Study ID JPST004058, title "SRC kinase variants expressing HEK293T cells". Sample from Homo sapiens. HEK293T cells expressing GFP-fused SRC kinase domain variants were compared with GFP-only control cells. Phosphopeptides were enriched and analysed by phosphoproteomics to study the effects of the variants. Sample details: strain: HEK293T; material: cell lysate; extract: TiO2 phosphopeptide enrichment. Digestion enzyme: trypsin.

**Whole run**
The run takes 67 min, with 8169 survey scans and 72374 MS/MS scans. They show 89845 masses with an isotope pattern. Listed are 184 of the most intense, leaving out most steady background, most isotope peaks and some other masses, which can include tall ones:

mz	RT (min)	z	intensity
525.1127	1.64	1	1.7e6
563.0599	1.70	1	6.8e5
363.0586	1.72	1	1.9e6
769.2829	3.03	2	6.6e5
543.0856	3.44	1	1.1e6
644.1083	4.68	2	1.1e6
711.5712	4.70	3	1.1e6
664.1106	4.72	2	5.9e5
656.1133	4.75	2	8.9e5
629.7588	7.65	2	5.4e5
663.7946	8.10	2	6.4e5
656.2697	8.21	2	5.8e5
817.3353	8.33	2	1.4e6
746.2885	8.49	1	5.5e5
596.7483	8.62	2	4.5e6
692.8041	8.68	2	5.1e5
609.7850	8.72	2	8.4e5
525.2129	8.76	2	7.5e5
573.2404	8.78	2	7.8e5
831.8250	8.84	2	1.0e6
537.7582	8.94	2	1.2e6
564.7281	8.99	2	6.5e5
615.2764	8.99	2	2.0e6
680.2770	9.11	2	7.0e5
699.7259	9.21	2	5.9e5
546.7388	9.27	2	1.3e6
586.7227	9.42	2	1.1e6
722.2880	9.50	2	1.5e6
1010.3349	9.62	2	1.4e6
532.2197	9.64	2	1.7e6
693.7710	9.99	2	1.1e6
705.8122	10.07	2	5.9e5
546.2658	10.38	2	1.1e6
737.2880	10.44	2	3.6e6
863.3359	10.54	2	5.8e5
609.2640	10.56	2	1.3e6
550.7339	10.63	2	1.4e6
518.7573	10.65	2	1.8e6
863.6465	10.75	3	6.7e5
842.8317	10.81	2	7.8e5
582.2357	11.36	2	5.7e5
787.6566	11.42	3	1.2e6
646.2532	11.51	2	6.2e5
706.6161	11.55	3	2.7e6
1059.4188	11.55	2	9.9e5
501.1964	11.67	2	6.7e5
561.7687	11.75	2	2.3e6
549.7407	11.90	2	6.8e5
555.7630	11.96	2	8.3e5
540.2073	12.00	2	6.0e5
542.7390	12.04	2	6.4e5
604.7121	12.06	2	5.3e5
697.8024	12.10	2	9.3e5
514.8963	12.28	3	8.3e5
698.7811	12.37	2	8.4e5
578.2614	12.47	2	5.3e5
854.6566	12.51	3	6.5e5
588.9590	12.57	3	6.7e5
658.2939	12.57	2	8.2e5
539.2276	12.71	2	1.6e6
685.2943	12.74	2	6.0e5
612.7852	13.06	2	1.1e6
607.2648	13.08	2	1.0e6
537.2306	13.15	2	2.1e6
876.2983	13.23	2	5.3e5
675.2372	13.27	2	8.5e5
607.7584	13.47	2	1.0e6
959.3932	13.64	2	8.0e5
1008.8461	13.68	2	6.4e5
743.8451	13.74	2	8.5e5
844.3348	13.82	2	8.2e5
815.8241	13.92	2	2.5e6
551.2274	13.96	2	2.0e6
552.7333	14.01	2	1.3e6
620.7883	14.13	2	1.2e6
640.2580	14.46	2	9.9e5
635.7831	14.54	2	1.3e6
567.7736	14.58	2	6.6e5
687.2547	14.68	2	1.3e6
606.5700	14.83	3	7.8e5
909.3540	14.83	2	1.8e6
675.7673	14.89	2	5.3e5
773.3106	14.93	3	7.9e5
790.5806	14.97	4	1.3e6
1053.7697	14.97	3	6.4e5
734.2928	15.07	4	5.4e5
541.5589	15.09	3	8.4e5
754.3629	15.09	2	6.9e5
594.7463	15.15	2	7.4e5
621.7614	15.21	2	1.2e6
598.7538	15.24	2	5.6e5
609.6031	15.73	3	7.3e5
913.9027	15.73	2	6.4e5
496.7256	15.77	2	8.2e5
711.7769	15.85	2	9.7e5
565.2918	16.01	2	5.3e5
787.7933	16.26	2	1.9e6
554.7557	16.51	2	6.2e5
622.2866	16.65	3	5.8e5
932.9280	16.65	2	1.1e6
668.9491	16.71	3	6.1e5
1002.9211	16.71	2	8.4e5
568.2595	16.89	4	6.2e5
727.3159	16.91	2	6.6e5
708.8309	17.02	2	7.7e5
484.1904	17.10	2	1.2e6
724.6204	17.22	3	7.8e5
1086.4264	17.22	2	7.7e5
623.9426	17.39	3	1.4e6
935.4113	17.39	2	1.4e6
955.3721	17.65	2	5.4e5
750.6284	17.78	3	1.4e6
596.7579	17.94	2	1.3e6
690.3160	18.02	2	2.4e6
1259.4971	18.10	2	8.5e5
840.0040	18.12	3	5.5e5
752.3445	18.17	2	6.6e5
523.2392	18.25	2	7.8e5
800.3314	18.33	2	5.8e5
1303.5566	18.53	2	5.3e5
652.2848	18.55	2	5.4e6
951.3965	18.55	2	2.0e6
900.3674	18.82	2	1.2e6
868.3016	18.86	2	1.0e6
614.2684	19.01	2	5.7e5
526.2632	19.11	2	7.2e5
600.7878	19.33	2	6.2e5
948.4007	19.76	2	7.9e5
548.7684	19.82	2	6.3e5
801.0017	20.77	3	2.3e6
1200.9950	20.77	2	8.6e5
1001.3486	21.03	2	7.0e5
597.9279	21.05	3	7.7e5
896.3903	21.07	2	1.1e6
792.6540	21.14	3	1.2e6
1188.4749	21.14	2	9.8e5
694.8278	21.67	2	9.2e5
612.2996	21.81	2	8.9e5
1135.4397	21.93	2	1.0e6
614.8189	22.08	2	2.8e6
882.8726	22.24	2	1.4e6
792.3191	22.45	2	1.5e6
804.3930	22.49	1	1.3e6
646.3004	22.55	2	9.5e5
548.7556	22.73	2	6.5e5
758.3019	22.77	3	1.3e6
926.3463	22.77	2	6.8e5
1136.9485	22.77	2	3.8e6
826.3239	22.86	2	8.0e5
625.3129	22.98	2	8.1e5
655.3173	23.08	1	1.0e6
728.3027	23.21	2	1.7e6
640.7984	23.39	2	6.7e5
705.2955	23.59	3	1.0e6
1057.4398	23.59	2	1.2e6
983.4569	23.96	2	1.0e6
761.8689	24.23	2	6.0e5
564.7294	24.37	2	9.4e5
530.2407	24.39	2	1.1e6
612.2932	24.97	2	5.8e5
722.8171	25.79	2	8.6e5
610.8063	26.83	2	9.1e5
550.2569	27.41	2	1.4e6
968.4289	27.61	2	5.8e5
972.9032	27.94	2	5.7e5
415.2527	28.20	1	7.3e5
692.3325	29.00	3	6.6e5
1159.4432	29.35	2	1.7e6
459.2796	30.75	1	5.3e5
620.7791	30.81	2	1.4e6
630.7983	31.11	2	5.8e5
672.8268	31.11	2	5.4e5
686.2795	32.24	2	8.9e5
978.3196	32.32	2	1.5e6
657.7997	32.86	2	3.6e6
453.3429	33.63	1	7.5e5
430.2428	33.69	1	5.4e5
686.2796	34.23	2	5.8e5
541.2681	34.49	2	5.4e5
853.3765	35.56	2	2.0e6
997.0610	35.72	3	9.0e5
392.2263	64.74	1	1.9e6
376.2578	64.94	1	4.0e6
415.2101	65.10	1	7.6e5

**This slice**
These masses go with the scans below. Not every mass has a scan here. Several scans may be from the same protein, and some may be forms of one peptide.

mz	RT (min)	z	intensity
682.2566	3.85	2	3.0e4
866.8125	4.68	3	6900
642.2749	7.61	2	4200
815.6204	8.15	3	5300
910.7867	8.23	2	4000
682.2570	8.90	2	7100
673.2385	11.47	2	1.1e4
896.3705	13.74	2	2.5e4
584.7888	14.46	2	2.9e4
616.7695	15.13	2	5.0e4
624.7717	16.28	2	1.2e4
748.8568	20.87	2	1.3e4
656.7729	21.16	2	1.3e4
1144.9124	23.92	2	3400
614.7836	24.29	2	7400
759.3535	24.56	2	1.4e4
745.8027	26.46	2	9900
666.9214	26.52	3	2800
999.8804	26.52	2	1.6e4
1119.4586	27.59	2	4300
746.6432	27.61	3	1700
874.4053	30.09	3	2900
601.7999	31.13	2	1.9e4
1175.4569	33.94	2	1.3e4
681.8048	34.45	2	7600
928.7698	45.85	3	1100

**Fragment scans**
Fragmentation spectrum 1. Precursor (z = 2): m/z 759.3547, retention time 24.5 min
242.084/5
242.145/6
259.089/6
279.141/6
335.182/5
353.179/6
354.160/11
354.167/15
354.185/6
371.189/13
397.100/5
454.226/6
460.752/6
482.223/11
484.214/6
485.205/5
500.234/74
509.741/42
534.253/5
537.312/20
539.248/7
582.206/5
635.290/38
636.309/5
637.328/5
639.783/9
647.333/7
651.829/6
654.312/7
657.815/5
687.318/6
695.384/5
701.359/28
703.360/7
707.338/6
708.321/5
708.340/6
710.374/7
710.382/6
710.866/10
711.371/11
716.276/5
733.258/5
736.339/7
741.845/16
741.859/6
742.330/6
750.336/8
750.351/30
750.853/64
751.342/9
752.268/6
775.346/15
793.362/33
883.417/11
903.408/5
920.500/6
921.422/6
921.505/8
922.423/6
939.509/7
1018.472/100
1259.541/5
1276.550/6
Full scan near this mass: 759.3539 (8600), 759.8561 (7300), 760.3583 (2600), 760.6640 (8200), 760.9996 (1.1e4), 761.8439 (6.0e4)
Proposed sequence: QLEEPGAGTPS(+79.97)PVR
Confidence in the match: 0.99
Source protein: 28S rRNA (cytosine-C(5))-methyltransferase (NSUN5, Q96P11) (or a close relative)
Peak assignments:
m/z 1018.47: y10
m/z 500.23: b4
m/z 509.74: y10²⁺
m/z 635.29: y5
m/z 793.36: y7
m/z 750.35: p-H2O²⁺
m/z 537.31: y5-H3PO4
m/z 354.17: b3-NH3
m/z 775.35: y7-H2O
m/z 371.19: b3
m/z 482.22: b4-H2O
m/z 883.42: b9
m/z 654.31: b6
m/z 736.34: y6
m/z 710.37: p-H3PO4²⁺
m/z 921.42: y9
m/z 922.42: y9 M+1
m/z 1276.55: y12
m/z 242.15: b2
m/z 460.75: y10-H3PO4²⁺
m/z 920.50: y10-H3PO4
m/z 707.34: b7-H2O
m/z 353.18: b3-H2O
m/z 1259.54: y12-NH3
m/z 903.41: y9-H2O
m/z 708.32: b7-NH3
m/z 695.38: y7-H3PO4

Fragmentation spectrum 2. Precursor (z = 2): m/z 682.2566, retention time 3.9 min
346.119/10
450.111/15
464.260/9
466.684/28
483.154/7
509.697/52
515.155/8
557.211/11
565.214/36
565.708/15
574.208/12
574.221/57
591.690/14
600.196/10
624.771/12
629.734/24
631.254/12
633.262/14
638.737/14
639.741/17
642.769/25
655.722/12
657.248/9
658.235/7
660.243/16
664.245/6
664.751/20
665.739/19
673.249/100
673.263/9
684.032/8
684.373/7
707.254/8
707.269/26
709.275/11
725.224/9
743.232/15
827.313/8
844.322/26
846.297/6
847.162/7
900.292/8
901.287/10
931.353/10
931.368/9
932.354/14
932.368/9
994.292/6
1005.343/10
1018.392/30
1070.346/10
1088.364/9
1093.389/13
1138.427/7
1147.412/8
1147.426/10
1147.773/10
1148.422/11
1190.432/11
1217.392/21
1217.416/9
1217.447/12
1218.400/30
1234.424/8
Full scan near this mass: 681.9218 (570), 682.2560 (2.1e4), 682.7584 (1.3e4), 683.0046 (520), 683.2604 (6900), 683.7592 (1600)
Proposed sequence: SEESSHY(+79.97)STEK
Confidence in the match: 0.99
Source protein: Double-stranded RNA-specific adenosine deaminase (ADAR, P55265)
Peak assignments:
m/z 673.25: p-H2O²⁺
m/z 574.22: y9²⁺
m/z 509.70: y8²⁺
m/z 565.21: y9-H2O²⁺
m/z 1218.40: b10 M+1
m/z 1018.39: y8
m/z 707.27: y5
m/z 844.32: y6
m/z 629.73: y10-H2O²⁺
m/z 1217.39: b10
m/z 565.71: y9-NH3²⁺
m/z 633.26: p-H3PO4²⁺
m/z 638.74: y10²⁺
m/z 1148.42: y9 M+1
m/z 600.20: b10-H2O²⁺
m/z 1147.43: y9
m/z 346.12: b3
m/z 931.35: y7
m/z 1070.35: b9-H2O
m/z 657.25: b6
m/z 1088.36: b9
m/z 827.31: y6-NH3
m/z 900.29: b7

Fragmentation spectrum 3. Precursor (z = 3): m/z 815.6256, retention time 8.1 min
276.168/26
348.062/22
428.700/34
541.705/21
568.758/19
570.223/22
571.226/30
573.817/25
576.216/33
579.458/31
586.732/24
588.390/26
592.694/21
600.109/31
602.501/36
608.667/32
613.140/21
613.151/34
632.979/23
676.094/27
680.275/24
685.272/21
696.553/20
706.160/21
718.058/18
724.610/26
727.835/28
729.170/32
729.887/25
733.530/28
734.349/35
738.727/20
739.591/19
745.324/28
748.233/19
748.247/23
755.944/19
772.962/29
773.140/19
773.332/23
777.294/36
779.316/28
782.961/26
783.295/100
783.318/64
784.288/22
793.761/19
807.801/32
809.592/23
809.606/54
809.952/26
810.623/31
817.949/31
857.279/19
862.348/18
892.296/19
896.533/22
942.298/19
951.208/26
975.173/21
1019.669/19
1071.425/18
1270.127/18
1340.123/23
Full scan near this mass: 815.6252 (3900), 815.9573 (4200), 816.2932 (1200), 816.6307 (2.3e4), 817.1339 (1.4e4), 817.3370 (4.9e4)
Proposed sequence: DC(+57.02)KEEENKS(+79.97)SS(+79.97)EGGDAGNDTR
Confidence in the match: 0.20
Also possible: DC(+57.02)KEEENKSS(+79.97)S(+79.97)EGGDAGNDTR (confidence 0.20); DC(+57.02)KEEENKS(+79.97)S(+79.97)SEGGDAGNDTR (confidence 0.15)
Source protein: Hepatoma-derived growth factor-related protein 3 (HDGFL3, Q9Y3E1), if the peptide is right
Peak assignments (best match):
m/z 809.61: p-H2O³⁺
m/z 276.17: y2
m/z 782.96: p-H3PO4³⁺
m/z 809.95: p-NH3³⁺
m/z 892.30: y16²⁺
m/z 942.30: b16²⁺
m/z 862.35: y9

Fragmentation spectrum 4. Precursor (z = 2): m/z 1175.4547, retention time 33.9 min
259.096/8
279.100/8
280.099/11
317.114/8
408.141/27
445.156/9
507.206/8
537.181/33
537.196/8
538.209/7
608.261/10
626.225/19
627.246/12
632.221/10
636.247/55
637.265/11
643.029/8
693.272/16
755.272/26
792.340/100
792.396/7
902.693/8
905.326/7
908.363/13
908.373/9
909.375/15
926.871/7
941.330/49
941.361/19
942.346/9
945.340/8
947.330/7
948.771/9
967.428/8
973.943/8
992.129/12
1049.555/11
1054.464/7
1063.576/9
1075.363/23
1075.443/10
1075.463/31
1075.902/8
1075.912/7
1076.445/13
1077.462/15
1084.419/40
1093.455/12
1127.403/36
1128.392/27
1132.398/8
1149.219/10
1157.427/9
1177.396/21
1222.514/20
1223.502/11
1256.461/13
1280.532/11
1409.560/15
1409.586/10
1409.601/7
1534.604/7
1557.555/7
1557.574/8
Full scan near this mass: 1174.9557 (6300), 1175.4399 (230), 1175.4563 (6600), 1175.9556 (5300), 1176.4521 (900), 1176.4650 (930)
Proposed sequence: DYEEVGVDSVEGEGEEEGEEY as its M+1 isotope
Confidence in the match: 0.90
Source protein: Tubulin alpha-1A chain (TUBA1A, Q71U36) (or a close relative)
Peak assignments:
m/z 792.34: b7
m/z 636.25: b5
m/z 941.33: y8
m/z 1127.40: y10
m/z 537.18: b4
m/z 1075.46: b10-H2O
m/z 408.14: b3
m/z 755.27: y6
m/z 1222.51: b11
m/z 626.23: y5
m/z 693.27: b6
m/z 1256.46: y11
m/z 1093.46: b10
m/z 445.16: EGEE internal
m/z 1557.57: y14
m/z 279.10: b2

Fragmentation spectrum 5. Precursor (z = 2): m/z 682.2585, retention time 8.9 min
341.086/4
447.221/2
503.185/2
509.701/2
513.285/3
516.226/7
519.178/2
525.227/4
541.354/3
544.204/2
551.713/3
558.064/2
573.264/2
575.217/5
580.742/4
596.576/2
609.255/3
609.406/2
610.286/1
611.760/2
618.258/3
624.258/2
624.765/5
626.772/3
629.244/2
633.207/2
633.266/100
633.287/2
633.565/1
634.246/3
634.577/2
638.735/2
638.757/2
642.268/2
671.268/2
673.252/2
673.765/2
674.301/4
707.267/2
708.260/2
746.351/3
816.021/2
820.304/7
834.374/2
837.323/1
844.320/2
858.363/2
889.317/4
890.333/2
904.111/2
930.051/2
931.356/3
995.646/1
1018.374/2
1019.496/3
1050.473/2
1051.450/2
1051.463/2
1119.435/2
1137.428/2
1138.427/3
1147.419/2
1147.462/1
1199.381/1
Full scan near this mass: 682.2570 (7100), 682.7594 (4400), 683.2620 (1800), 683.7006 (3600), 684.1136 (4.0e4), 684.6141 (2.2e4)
Same precursor as scan 2, but 5 min later. A modification may sit on another residue here, which would move the fragments between the two sites. The peaks in common include that scan's y5, y6, y7, y8, y8²⁺, y9 and y10²⁺.
Proposed sequence: SEESSHYS(+79.97)TEK
Confidence in the match: 0.80
Also possible: SEESSHYST(+79.97)EK (confidence 0.20)
Source protein: Double-stranded RNA-specific adenosine deaminase (ADAR, P55265)
Peak assignments (best match):
m/z 633.27: p-H3PO4²⁺
m/z 820.30: b7
m/z 525.23: y9-H3PO4²⁺
m/z 889.32: b8-H3PO4
m/z 931.36: y7
m/z 746.35: y6-H3PO4
m/z 673.25: p-H2O²⁺
m/z 1147.42: y9
m/z 707.27: y5
m/z 509.70: y8²⁺
m/z 844.32: y6
m/z 544.20: y4
m/z 1018.37: y8
m/z 638.74: y10²⁺
m/z 1119.44: b10-H3PO4
m/z 1199.38: b10-H2O

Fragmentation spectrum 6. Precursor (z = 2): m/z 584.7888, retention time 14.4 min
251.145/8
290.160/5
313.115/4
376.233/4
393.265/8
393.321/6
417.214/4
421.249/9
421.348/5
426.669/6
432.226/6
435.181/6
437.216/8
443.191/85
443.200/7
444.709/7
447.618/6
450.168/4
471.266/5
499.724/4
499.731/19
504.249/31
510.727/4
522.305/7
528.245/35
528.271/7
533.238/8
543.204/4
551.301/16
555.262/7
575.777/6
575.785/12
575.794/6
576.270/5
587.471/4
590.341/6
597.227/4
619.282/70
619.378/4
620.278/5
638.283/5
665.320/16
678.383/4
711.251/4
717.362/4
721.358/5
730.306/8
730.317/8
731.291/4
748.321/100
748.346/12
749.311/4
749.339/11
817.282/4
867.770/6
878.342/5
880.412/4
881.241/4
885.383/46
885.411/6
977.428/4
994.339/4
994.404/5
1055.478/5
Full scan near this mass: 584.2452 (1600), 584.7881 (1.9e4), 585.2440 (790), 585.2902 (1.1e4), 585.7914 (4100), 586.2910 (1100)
Proposed sequence: LGIHEDSQNR
Confidence in the match: 0.99
Source protein: Heat shock protein HSP 90-alpha (HSP90AA1, P07900)
Peak assignments:
m/z 748.32: y6
m/z 443.19: y7²⁺
m/z 619.28: y5
m/z 885.38: y7
m/z 528.25: y9²⁺
m/z 504.25: y4
m/z 499.73: y8²⁺
m/z 665.32: b6
m/z 575.79: p-H2O²⁺
m/z 421.25: b4
m/z 730.32: y6-H2O
m/z 1055.48: y9
m/z 576.27: p-NH3²⁺
m/z 880.41: b8
m/z 417.21: y3
m/z 977.43: b9-NH3
m/z 731.29: y6-NH3

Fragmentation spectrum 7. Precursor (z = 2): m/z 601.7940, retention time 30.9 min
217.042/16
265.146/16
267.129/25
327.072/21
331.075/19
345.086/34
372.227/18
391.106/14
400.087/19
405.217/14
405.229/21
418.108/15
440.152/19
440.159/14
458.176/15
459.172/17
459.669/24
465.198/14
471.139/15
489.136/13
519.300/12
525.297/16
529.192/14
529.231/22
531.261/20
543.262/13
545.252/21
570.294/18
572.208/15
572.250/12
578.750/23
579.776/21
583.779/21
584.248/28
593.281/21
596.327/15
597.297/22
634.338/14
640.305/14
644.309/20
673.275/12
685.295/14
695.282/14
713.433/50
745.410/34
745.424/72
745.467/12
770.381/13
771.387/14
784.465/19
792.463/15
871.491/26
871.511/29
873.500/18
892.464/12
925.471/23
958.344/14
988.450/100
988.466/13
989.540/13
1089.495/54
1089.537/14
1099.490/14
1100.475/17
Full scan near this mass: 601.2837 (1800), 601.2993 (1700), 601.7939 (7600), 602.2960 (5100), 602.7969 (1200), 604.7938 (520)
Proposed sequence: LTY(+79.97)LNLSGNK
Confidence in the match: 0.75
Source protein: Acidic leucine-rich nuclear phosphoprotein 32 family member E (ANP32E, Q9BTT0), if the peptide is right
Peak assignments:
m/z 988.45: y8
m/z 745.42: y7
m/z 1089.50: y9
m/z 584.25: Y(+79.97)LNL internal
m/z 593.28: p-NH3²⁺
m/z 545.25: y9²⁺
m/z 572.21: TY(+79.97)LN internal
m/z 685.30: b5
m/z 440.16: b3-H2O

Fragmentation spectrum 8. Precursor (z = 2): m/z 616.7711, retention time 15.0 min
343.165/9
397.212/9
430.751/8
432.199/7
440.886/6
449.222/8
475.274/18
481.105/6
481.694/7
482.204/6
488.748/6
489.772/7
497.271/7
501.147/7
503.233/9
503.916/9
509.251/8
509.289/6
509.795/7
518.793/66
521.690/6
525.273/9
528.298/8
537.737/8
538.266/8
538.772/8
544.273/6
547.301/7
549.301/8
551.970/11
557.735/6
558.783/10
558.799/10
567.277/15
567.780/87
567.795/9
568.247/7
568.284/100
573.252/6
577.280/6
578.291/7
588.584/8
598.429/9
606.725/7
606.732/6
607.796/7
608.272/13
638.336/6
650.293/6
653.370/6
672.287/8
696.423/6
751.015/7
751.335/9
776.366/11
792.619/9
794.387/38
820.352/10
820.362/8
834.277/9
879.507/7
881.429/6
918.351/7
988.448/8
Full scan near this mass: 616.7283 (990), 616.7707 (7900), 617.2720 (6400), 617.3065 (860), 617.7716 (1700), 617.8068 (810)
Proposed sequence: SALS(+79.97)PSKS(+79.97)PAK
Confidence in the match: 0.98
Source protein: E3 SUMO-protein ligase RanBP2 (RANBP2, P49792) (or a close relative)
Peak assignments:
m/z 568.28: p-H3PO4²⁺ M+1
m/z 567.78: p-H3PO4²⁺
m/z 794.39: y7
m/z 776.37: y7-H2O
m/z 525.27: b6-H3PO4
m/z 751.34: b7
m/z 537.74: y9²⁺
m/z 820.36: b8-H3PO4
m/z 988.45: b10-H3PO4
m/z 918.35: b8
m/z 432.20: y8-H3PO4²⁺
m/z 573.25: y10²⁺
m/z 482.20: y4
m/z 488.75: y9-H3PO4²⁺
m/z 653.37: b7-H3PO4

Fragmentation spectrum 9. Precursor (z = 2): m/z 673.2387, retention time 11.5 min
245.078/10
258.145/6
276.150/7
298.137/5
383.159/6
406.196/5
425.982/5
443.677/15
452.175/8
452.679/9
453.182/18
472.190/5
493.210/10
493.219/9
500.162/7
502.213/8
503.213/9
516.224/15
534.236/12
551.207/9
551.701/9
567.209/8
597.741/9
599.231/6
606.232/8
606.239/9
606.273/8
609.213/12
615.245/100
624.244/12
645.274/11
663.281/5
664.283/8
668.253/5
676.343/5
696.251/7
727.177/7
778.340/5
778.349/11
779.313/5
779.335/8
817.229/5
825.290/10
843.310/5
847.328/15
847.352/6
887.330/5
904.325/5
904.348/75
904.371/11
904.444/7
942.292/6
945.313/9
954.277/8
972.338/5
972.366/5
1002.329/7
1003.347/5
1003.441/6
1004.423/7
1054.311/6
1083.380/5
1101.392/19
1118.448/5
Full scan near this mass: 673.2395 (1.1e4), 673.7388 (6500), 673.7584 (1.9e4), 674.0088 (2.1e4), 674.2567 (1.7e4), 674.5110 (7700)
Proposed sequence: EDVGS(+79.97)DEEEEK
Confidence in the match: 0.99
Source protein: Heat shock protein HSP 90-alpha (HSP90AA1, P07900) (or a close relative)
Peak assignments:
m/z 904.35: y8-H3PO4
m/z 1101.39: y9
m/z 516.22: y4-H2O
m/z 847.33: y7-H3PO4
m/z 534.24: y4
m/z 624.24: p-H3PO4²⁺
m/z 645.27: y5-H2O
m/z 245.08: b2
m/z 551.21: y9²⁺
m/z 452.68: y8-H3PO4²⁺
m/z 945.31: y7
m/z 502.21: y9-H3PO4²⁺
m/z 276.15: y2
m/z 1002.33: y8
m/z 1003.44: y9-H3PO4
m/z 258.15: y2-H2O
m/z 383.16: b4-H2O
m/z 663.28: y5
m/z 1118.45: y10-H3PO4
m/z 972.34: b9-H3PO4
m/z 843.31: b8-H3PO4
m/z 1083.38: y9-H2O

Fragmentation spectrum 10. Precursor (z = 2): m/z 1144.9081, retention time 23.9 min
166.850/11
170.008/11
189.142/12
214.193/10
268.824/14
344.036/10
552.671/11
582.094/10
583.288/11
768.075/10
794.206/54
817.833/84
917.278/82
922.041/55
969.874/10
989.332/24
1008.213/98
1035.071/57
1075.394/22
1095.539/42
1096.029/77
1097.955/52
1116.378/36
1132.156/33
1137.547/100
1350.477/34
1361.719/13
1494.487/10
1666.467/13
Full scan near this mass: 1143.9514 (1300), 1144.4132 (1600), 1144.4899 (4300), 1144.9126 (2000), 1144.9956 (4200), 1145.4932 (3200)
Proposed sequence: unknown

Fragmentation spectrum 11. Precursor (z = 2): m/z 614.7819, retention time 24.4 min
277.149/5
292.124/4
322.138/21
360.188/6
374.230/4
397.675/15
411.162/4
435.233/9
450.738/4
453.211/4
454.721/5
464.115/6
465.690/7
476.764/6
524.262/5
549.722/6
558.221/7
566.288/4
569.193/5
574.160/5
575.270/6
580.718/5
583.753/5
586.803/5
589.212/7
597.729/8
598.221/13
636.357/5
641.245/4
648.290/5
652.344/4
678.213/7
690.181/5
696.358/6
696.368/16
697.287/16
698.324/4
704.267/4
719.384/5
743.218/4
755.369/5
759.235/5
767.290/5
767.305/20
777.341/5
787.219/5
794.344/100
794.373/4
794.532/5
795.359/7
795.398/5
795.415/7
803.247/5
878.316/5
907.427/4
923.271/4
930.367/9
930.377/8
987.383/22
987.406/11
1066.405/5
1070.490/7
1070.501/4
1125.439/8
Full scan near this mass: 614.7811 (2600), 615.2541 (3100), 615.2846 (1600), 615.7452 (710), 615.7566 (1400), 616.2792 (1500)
Proposed sequence: SAYLPGQTS(+79.97)PK
Confidence in the match: 0.95
Source protein: BTB/POZ domain-containing protein 7 (BTBD7, Q9P203)
Peak assignments:
m/z 794.34: y7
m/z 322.14: b3
m/z 696.37: y7-H3PO4
m/z 697.29: y6
m/z 397.68: y7²⁺
m/z 1070.49: y9
m/z 411.16: y3
m/z 907.43: y8

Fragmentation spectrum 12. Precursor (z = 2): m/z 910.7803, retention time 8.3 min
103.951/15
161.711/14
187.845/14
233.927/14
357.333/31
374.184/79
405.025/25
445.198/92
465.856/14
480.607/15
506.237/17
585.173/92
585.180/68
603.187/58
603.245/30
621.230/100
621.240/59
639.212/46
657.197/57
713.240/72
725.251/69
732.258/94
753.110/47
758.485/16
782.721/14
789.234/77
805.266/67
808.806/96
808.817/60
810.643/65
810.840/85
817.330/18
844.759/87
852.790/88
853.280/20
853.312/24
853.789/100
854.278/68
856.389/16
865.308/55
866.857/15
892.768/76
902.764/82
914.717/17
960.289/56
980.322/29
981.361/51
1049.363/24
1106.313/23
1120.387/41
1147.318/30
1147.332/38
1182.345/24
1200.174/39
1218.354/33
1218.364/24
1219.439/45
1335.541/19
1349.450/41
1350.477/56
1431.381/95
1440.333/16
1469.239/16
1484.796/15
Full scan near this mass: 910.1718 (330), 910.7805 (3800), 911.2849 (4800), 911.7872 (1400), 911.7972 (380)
Proposed sequence: EDENDAS(+79.97)DDEDDDEK
Confidence in the match: 0.90
Source protein: PAX3- and PAX7-binding protein 1 (PAXBP1, Q9Y5B6)
Peak assignments:
m/z 732.26: y6-H2O
m/z 585.18: b5-H2O
m/z 621.24: y5
m/z 603.19: b5
m/z 657.20: b6-NH3
m/z 865.31: y7
m/z 1120.39: y10-H3PO4
m/z 1349.45: y12-H3PO4
m/z 1147.33: y9
m/z 980.32: y8
m/z 1049.36: y9-H3PO4
m/z 1218.36: y10

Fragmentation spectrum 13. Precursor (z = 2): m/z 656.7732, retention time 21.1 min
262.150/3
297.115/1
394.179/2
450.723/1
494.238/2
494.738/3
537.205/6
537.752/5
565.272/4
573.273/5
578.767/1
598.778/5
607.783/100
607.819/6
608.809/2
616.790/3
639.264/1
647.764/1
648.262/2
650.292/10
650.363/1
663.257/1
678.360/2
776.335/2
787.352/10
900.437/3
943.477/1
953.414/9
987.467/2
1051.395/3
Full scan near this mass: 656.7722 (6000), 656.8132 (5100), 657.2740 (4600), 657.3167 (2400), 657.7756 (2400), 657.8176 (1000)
Proposed sequence: Y(+79.97)VPPHLS(+79.97)PDK
Confidence in the match: 0.90
Source protein: Poly(ADP-ribose) glycohydrolase (PARG, Q86W56)
Peak assignments:
m/z 607.78: p-H3PO4²⁺
m/z 787.35: b6
m/z 953.41: b8-H3PO4
m/z 537.21: b4
m/z 1051.40: b8
m/z 648.26: p-NH3²⁺
m/z 776.34: y6
m/z 678.36: y6-H3PO4
m/z 394.18: b6²⁺
m/z 639.26: y5
m/z 647.76: p-H2O²⁺

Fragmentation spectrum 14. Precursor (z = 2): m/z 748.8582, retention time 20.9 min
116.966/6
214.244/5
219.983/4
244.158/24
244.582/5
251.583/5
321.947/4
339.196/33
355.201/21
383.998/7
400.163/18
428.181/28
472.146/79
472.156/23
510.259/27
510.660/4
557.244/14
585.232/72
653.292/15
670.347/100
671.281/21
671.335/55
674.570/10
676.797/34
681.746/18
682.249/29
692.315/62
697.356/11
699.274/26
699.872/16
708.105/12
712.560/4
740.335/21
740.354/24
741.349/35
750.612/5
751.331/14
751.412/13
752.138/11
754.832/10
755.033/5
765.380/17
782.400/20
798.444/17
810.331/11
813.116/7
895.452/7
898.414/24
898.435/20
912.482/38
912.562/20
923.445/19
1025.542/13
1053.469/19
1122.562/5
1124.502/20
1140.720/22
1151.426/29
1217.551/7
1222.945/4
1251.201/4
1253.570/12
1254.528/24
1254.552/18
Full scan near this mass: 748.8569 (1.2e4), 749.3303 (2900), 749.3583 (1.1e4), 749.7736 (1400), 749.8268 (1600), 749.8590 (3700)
Proposed sequence: IY(+79.97)DLNKPEAEPK
Confidence in the match: 0.99
Source protein: Serine-threonine kinase receptor-associated protein (STRAP, Q9Y3F4)
Peak assignments:
m/z 670.35: y6
m/z 472.15: b3
m/z 585.23: b4
m/z 692.32: y11²⁺
m/z 912.48: y8
m/z 682.25: b5-NH3
m/z 699.27: b5
m/z 740.34: p-NH3²⁺
m/z 671.28: a5
m/z 355.20: y3-H2O
m/z 1124.50: b9
m/z 1053.47: b8
m/z 798.44: y7
m/z 699.87: p-H3PO4²⁺
m/z 1253.57: b10
m/z 810.33: b6-NH3
m/z 895.45: y8-NH3
m/z 1122.56: y10-H2O

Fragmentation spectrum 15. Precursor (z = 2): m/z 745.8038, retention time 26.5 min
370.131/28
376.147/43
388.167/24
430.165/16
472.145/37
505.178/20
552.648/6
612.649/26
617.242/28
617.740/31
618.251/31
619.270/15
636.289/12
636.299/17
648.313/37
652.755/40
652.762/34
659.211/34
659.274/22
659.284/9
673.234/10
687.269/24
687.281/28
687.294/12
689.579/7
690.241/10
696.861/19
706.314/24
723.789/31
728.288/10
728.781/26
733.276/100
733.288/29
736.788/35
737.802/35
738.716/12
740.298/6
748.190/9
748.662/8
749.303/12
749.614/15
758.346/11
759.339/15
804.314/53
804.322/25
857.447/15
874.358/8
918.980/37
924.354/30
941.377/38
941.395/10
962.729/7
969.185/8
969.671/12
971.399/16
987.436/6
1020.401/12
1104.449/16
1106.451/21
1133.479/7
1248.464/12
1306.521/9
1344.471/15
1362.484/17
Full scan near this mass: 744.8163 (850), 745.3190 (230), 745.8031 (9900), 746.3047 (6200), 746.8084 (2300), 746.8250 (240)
Proposed sequence: WAEYHADIY(+79.97)DK
Confidence in the match: 0.99
Source protein: 14 kDa phosphohistidine phosphatase (PHPT1, Q9NRX4)
Peak assignments:
m/z 733.28: y5
m/z 804.31: y6
m/z 941.38: y7
m/z 472.15: DIY(+79.97) internal
m/z 736.79: p-H2O²⁺
m/z 652.76: y10²⁺
m/z 617.74: y9²⁺ M+1
m/z 618.25: y4
m/z 924.35: y7-NH3
m/z 617.24: y9²⁺
m/z 505.18: y3
m/z 1104.45: y8
m/z 1344.47: b10
m/z 687.29: b5

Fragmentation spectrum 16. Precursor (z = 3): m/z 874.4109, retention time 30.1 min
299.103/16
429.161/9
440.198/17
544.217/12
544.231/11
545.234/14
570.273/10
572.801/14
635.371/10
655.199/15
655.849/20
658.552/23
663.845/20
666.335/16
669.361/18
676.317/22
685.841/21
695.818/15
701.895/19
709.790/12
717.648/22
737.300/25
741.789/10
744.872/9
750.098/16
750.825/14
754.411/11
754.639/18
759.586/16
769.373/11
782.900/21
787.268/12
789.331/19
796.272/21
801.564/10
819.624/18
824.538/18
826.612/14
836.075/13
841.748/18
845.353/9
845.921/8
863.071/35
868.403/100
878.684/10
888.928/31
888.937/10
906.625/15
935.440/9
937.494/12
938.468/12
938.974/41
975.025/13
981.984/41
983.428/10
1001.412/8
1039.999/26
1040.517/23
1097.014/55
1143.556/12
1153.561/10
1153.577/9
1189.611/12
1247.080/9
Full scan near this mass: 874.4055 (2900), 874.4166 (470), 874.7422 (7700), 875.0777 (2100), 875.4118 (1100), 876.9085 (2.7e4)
Proposed sequence: EDALDDSVSSSSVHASPLASS(+79.97)PVRK
Confidence in the match: 0.80
Also possible: EDALDDSVSSSSVHASPLAS(+79.97)SPVRK (confidence 0.05)
Source protein: E3 SUMO-protein ligase RanBP2 (RANBP2, P49792) (or a close relative)
Peak assignments (best match):
m/z 868.40: p-H2O³⁺
m/z 1097.01: y21²⁺
m/z 981.98: y19²⁺
m/z 841.75: p-H3PO4³⁺
m/z 666.34: y5
m/z 750.83: b15²⁺
m/z 937.49: y8
m/z 938.47: y18²⁺
m/z 769.37: y22³⁺
m/z 544.23: b5
m/z 1153.56: y22²⁺
m/z 888.94: y17²⁺
m/z 845.35: b8
m/z 1001.41: b10-H2O

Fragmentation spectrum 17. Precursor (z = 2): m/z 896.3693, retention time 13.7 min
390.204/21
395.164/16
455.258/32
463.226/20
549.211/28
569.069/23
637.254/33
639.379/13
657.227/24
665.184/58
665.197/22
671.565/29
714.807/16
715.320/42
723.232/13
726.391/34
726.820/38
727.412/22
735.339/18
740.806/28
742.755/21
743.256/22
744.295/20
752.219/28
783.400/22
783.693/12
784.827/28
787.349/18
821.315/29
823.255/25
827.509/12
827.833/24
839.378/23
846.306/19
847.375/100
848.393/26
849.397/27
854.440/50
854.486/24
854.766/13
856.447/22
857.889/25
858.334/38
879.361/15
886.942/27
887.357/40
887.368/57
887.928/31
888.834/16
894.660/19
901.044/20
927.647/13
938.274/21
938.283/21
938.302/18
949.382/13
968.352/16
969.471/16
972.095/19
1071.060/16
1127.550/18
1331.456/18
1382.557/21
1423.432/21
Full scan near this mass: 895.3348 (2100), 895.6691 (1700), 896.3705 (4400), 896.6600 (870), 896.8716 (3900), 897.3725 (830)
Proposed sequence: HSS(+79.97)TGDSADAGPPAAGSAR
Confidence in the match: 0.35
Also possible: HSST(+79.97)GDSADAGPPAAGSAR (confidence 0.30); HS(+79.97)STGDSADAGPPAAGSAR (confidence 0.30)
Source protein: Capping protein-inhibiting regulator of actin dynamics (CRACD, Q6ZU35)
Peak assignments (best match):
m/z 847.38: p-H3PO4²⁺
m/z 887.37: p-H2O²⁺
m/z 854.44: y10
m/z 726.39: y8
m/z 752.22: b7
m/z 823.26: b8
m/z 657.23: b14-H2O²⁺
m/z 827.83: y18²⁺
m/z 783.40: y9
m/z 665.20: b6
m/z 938.28: b9
m/z 390.20: y4
m/z 1331.46: b14
m/z 1127.55: y13
m/z 735.34: y17-H3PO4²⁺
m/z 395.16: b4-H3PO4
m/z 968.35: b11-H3PO4
m/z 969.47: y11

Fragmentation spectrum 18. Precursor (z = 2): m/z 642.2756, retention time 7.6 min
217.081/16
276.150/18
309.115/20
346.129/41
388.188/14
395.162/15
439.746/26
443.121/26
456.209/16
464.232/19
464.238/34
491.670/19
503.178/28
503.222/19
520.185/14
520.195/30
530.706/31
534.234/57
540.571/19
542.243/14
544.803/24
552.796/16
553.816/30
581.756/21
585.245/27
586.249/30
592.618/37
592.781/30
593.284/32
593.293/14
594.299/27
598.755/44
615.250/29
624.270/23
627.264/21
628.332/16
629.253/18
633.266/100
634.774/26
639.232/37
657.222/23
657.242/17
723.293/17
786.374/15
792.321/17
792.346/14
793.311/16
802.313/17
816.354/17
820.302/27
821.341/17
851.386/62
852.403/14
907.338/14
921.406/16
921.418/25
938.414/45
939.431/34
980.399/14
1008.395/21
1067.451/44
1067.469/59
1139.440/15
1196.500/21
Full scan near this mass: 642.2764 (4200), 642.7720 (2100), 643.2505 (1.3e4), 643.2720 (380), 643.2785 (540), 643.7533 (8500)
Against scan 2, this peptide measures about 79.96 Da lighter. Shared peaks include that scan's b3 and b6. Moved by the same mass, divided by the ion's charge: scan 2's b9 to 1008.40, y7 to 851.39, y8 to 938.41, y9 to 1067.47, y9²⁺ to 534.23.
Proposed sequence: SEESSHYSTEK
Confidence in the match: 0.99
Source protein: Double-stranded RNA-specific adenosine deaminase (ADAR, P55265)
Peak assignments:
m/z 633.27: p-H2O²⁺
m/z 851.39: y7
m/z 1067.47: y9
m/z 534.23: y9²⁺
m/z 938.41: y8
m/z 598.76: y10²⁺
m/z 346.13: b3
m/z 639.23: b6-H2O
m/z 464.24: y4
m/z 820.30: b7
m/z 1196.50: y10
m/z 1008.40: b9
m/z 276.15: y2
m/z 629.25: a6
m/z 657.24: b6
m/z 802.31: b7-H2O
m/z 921.41: y8-NH3
m/z 217.08: b2
m/z 907.34: b8
m/z 520.19: b5

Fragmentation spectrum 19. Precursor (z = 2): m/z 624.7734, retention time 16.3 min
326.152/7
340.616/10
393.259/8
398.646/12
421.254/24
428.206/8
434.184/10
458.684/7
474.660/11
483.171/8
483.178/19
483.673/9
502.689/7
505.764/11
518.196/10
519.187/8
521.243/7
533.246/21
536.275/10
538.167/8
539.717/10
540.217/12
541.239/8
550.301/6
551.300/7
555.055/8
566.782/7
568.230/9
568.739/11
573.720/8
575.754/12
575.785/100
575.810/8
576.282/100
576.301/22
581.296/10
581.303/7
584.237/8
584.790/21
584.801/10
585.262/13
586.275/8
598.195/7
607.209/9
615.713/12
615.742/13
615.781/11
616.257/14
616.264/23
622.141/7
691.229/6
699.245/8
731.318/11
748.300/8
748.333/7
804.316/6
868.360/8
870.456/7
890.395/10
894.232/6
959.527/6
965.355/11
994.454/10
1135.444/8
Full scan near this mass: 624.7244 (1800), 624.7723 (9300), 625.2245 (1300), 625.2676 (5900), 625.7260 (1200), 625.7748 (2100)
Relative to scan 6, this peptide measures about 79.97 Da heavier. Recurring here: scan 6's b4. Moved by the same mass, divided by the ion's charge: scan 6's y5 to 699.25, y7 to 965.36, y7²⁺ to 483.18, y8²⁺ to 539.72, y9 to 1135.44.
Proposed sequence: LGIHEDS(+79.97)QNR
Confidence in the match: 0.99
Source protein: Heat shock protein HSP 90-alpha (HSP90AA1, P07900)
Peak assignments:
m/z 576.28: p-H3PO4²⁺ M+1
m/z 575.79: p-H3PO4²⁺
m/z 421.25: b4
m/z 483.18: y7²⁺
m/z 616.26: p-NH3²⁺
m/z 540.22: y8²⁺ M+1
m/z 965.36: y7
m/z 474.66: y7-NH3²⁺
m/z 434.18: y7-H3PO4²⁺
m/z 539.72: y8²⁺
m/z 568.23: y9²⁺
m/z 699.25: y5
m/z 393.26: a4
m/z 1135.44: y9
m/z 550.30: b5

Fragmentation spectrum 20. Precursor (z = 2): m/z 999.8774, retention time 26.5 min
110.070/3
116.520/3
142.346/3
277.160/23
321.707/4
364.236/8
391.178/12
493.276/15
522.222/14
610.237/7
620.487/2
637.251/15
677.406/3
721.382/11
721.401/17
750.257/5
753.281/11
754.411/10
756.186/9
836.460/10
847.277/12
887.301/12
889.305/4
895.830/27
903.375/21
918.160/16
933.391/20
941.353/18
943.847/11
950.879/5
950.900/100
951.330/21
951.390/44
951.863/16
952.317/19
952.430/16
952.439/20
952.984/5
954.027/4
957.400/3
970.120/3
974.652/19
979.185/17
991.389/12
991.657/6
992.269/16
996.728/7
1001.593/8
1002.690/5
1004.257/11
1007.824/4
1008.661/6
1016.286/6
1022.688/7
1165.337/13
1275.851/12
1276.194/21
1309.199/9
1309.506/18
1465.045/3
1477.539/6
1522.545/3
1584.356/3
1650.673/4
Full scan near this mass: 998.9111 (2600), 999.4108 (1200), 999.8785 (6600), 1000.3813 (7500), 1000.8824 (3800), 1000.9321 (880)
Proposed sequence: LLHEDLDES(+79.97)DDDMDEK
Confidence in the match: 0.90
Source protein: Arf-GAP with SH3 domain, ANK repeat and PH domain-containing protein 2 (ASAP2, O43150)
Peak assignments:
m/z 950.90: p-H3PO4²⁺
m/z 637.25: y5
m/z 493.28: b4
m/z 522.22: y4
m/z 391.18: y3
m/z 721.38: b6
m/z 364.24: b3
m/z 1477.54: b12
m/z 1016.29: y8-H2O
m/z 110.07: immonium H

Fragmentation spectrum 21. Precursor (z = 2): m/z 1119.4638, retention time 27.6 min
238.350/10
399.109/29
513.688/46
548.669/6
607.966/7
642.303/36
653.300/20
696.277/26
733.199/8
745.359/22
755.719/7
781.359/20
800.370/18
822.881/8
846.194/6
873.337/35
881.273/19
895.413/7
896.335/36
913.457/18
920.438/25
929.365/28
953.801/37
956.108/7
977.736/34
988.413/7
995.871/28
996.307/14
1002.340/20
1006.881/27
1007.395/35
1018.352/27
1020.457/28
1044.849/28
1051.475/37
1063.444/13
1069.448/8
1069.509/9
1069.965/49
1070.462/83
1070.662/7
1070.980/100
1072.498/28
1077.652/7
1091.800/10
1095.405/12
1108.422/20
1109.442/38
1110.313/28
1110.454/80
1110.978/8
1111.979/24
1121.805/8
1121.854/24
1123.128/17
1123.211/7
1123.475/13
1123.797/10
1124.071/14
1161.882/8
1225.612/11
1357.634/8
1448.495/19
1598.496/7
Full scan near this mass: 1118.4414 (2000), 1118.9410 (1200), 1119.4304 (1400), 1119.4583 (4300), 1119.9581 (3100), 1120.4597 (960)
Proposed sequence: KPAESETGLSLEDSDC(+57.02)Y(+79.97)EK
Confidence in the match: 0.85
Source protein: RNA-binding protein 20 (RBM20, Q5T481)
Peak assignments:
m/z 1070.46: p-H3PO4²⁺
m/z 1110.45: p-H2O²⁺
m/z 642.30: b6
m/z 1006.88: y17²⁺
m/z 881.27: y6
m/z 913.46: b9
m/z 800.37: b8
m/z 996.31: y7
m/z 1225.61: b12-NH3
m/z 1357.63: b13

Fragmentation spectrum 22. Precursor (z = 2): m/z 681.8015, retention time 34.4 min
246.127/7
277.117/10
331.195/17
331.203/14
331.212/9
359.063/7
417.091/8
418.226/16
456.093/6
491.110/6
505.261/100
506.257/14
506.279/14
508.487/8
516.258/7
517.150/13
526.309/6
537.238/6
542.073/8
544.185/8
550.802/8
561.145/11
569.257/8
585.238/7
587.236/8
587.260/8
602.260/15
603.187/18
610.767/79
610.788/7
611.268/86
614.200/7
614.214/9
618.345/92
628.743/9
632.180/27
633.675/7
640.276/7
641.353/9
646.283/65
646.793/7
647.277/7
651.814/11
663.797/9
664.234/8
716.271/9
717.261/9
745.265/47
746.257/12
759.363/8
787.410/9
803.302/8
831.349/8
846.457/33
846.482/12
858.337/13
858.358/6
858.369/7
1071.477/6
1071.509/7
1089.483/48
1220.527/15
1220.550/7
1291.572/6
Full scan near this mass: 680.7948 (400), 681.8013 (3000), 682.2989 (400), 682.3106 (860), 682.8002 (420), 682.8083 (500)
Proposed sequence: AAMY(+79.97)DIISSPSK
Confidence in the match: 0.99
Source protein: Nipped-B-like protein (NIPBL, Q6KC79)
Peak assignments:
m/z 505.26: y5
m/z 618.35: y6
m/z 611.27: y10²⁺ M+1
m/z 610.77: y10²⁺
m/z 646.28: y11²⁺
m/z 1089.48: y9
m/z 745.27: b6
m/z 846.46: y8
m/z 632.18: b5
m/z 603.19: MY(+79.97)DI internal
m/z 331.20: y3
m/z 418.23: y4
m/z 1220.53: y10
m/z 602.26: y10-NH3²⁺
m/z 858.34: b7
m/z 517.15: b4
m/z 246.13: a3
m/z 359.06: Y(+79.97)D internal
m/z 1071.48: y9-H2O
m/z 1291.57: y11

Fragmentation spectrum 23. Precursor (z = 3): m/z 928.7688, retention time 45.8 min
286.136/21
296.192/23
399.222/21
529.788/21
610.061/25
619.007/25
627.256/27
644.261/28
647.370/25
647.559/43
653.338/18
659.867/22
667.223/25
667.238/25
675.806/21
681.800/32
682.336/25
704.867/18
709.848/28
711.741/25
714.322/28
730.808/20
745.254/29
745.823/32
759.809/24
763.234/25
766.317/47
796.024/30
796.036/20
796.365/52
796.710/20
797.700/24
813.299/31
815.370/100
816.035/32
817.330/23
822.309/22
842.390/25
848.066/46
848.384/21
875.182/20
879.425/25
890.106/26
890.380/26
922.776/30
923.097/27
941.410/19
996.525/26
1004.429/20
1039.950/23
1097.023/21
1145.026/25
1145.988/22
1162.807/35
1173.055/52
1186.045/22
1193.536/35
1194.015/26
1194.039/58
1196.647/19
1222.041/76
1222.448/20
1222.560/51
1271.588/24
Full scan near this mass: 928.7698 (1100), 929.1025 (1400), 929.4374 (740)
Proposed sequence: ELVGPPLAETVFT(+79.97)PKTS(+79.97)PENVQDR
Confidence in the match: 0.65
Also possible: ELVGPPLAETVFT(+79.97)PKT(+79.97)SPENVQDR (confidence 0.15); ELVGPPLAETVFTPKT(+79.97)S(+79.97)PENVQDR (confidence 0.10)
Source protein: E3 SUMO-protein ligase RanBP2 (RANBP2, P49792)
Peak assignments (best match):
m/z 1222.04: y21²⁺
m/z 1194.04: y20²⁺ M+1
m/z 1173.06: y21-H3PO4²⁺
m/z 766.32: y12²⁺
m/z 848.07: y22³⁺
m/z 1193.54: y20²⁺
m/z 922.78: p-H2O³⁺
m/z 923.10: p-NH3³⁺
m/z 1145.03: y19²⁺
m/z 1271.59: y22²⁺
m/z 1039.95: y17²⁺
m/z 399.22: b4
m/z 675.81: y11²⁺
m/z 1004.43: y16²⁺

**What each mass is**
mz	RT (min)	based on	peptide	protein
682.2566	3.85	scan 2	SEESSHY(+79.97)STEK	ADAR
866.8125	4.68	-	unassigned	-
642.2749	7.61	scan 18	SEESSHYSTEK	ADAR
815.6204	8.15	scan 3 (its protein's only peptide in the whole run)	DC(+57.02)KEEENKS(+79.97)SS(+79.97)EGGDAGNDTR (only a guess)	HDGFL3, if the peptide is right (rests on one peptide)
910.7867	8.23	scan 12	EDENDAS(+79.97)DDEDDDEK	PAXBP1
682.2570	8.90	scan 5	SEESSHYS(+79.97)TEK (site uncertain)	ADAR
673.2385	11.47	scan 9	EDVGS(+79.97)DEEEEK	HSP90AA1 (or a close relative)
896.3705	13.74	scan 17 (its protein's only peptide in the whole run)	HSS(+79.97)TGDSADAGPPAAGSAR (site uncertain)	CRACD (rests on one peptide)
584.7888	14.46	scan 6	LGIHEDSQNR	HSP90AA1
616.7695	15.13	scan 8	SALS(+79.97)PSKS(+79.97)PAK	RANBP2 (or a close relative)
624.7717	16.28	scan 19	LGIHEDS(+79.97)QNR	HSP90AA1
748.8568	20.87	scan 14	IY(+79.97)DLNKPEAEPK	STRAP
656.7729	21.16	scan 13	Y(+79.97)VPPHLS(+79.97)PDK	PARG
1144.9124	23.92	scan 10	unassigned	-
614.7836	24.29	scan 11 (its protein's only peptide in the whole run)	SAYLPGQTS(+79.97)PK	BTBD7 (rests on one peptide)
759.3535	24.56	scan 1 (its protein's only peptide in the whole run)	QLEEPGAGTPS(+79.97)PVR	NSUN5 (or a close relative) (rests on one peptide)
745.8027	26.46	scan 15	WAEYHADIY(+79.97)DK	PHPT1
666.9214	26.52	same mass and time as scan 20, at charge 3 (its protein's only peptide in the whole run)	LLHEDLDES(+79.97)DDDMDEK	ASAP2 (rests on one peptide)
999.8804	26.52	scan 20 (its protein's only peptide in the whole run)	LLHEDLDES(+79.97)DDDMDEK	ASAP2 (rests on one peptide)
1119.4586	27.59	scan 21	KPAESETGLSLEDSDC(+57.02)Y(+79.97)EK	RBM20
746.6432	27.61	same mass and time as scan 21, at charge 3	KPAESETGLSLEDSDC(+57.02)Y(+79.97)EK	RBM20
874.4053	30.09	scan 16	EDALDDSVSSSSVHASPLASS(+79.97)PVRK (site uncertain)	RANBP2 (or a close relative)
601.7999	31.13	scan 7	LTY(+79.97)LNLSGNK (uncertain)	ANP32E, if the peptide is right
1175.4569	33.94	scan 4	DYEEVGVDSVEGEGEEEGEEY as its M+1 isotope	TUBA1A (or a close relative)
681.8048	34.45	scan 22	AAMY(+79.97)DIISSPSK	NIPBL
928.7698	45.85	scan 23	ELVGPPLAETVFT(+79.97)PKTS(+79.97)PENVQDR (site uncertain)	RANBP2

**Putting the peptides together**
- Scans 6, 9 and 19: 2 peptides of Heat shock protein HSP 90-alpha (HSP90AA1, P07900). These scans cover residues 259-269 and 447-456 of its 732 residues. 1 of the peptides could also come from a close relative.
- Scans 8, 16 and 23: 3 peptides of E3 SUMO-protein ligase RanBP2 (RANBP2, P49792). These scans cover residues 1384-1407, 2231-2255 and 2273-2283 of its 3224 residues. 2 of the peptides could also come from a close relative.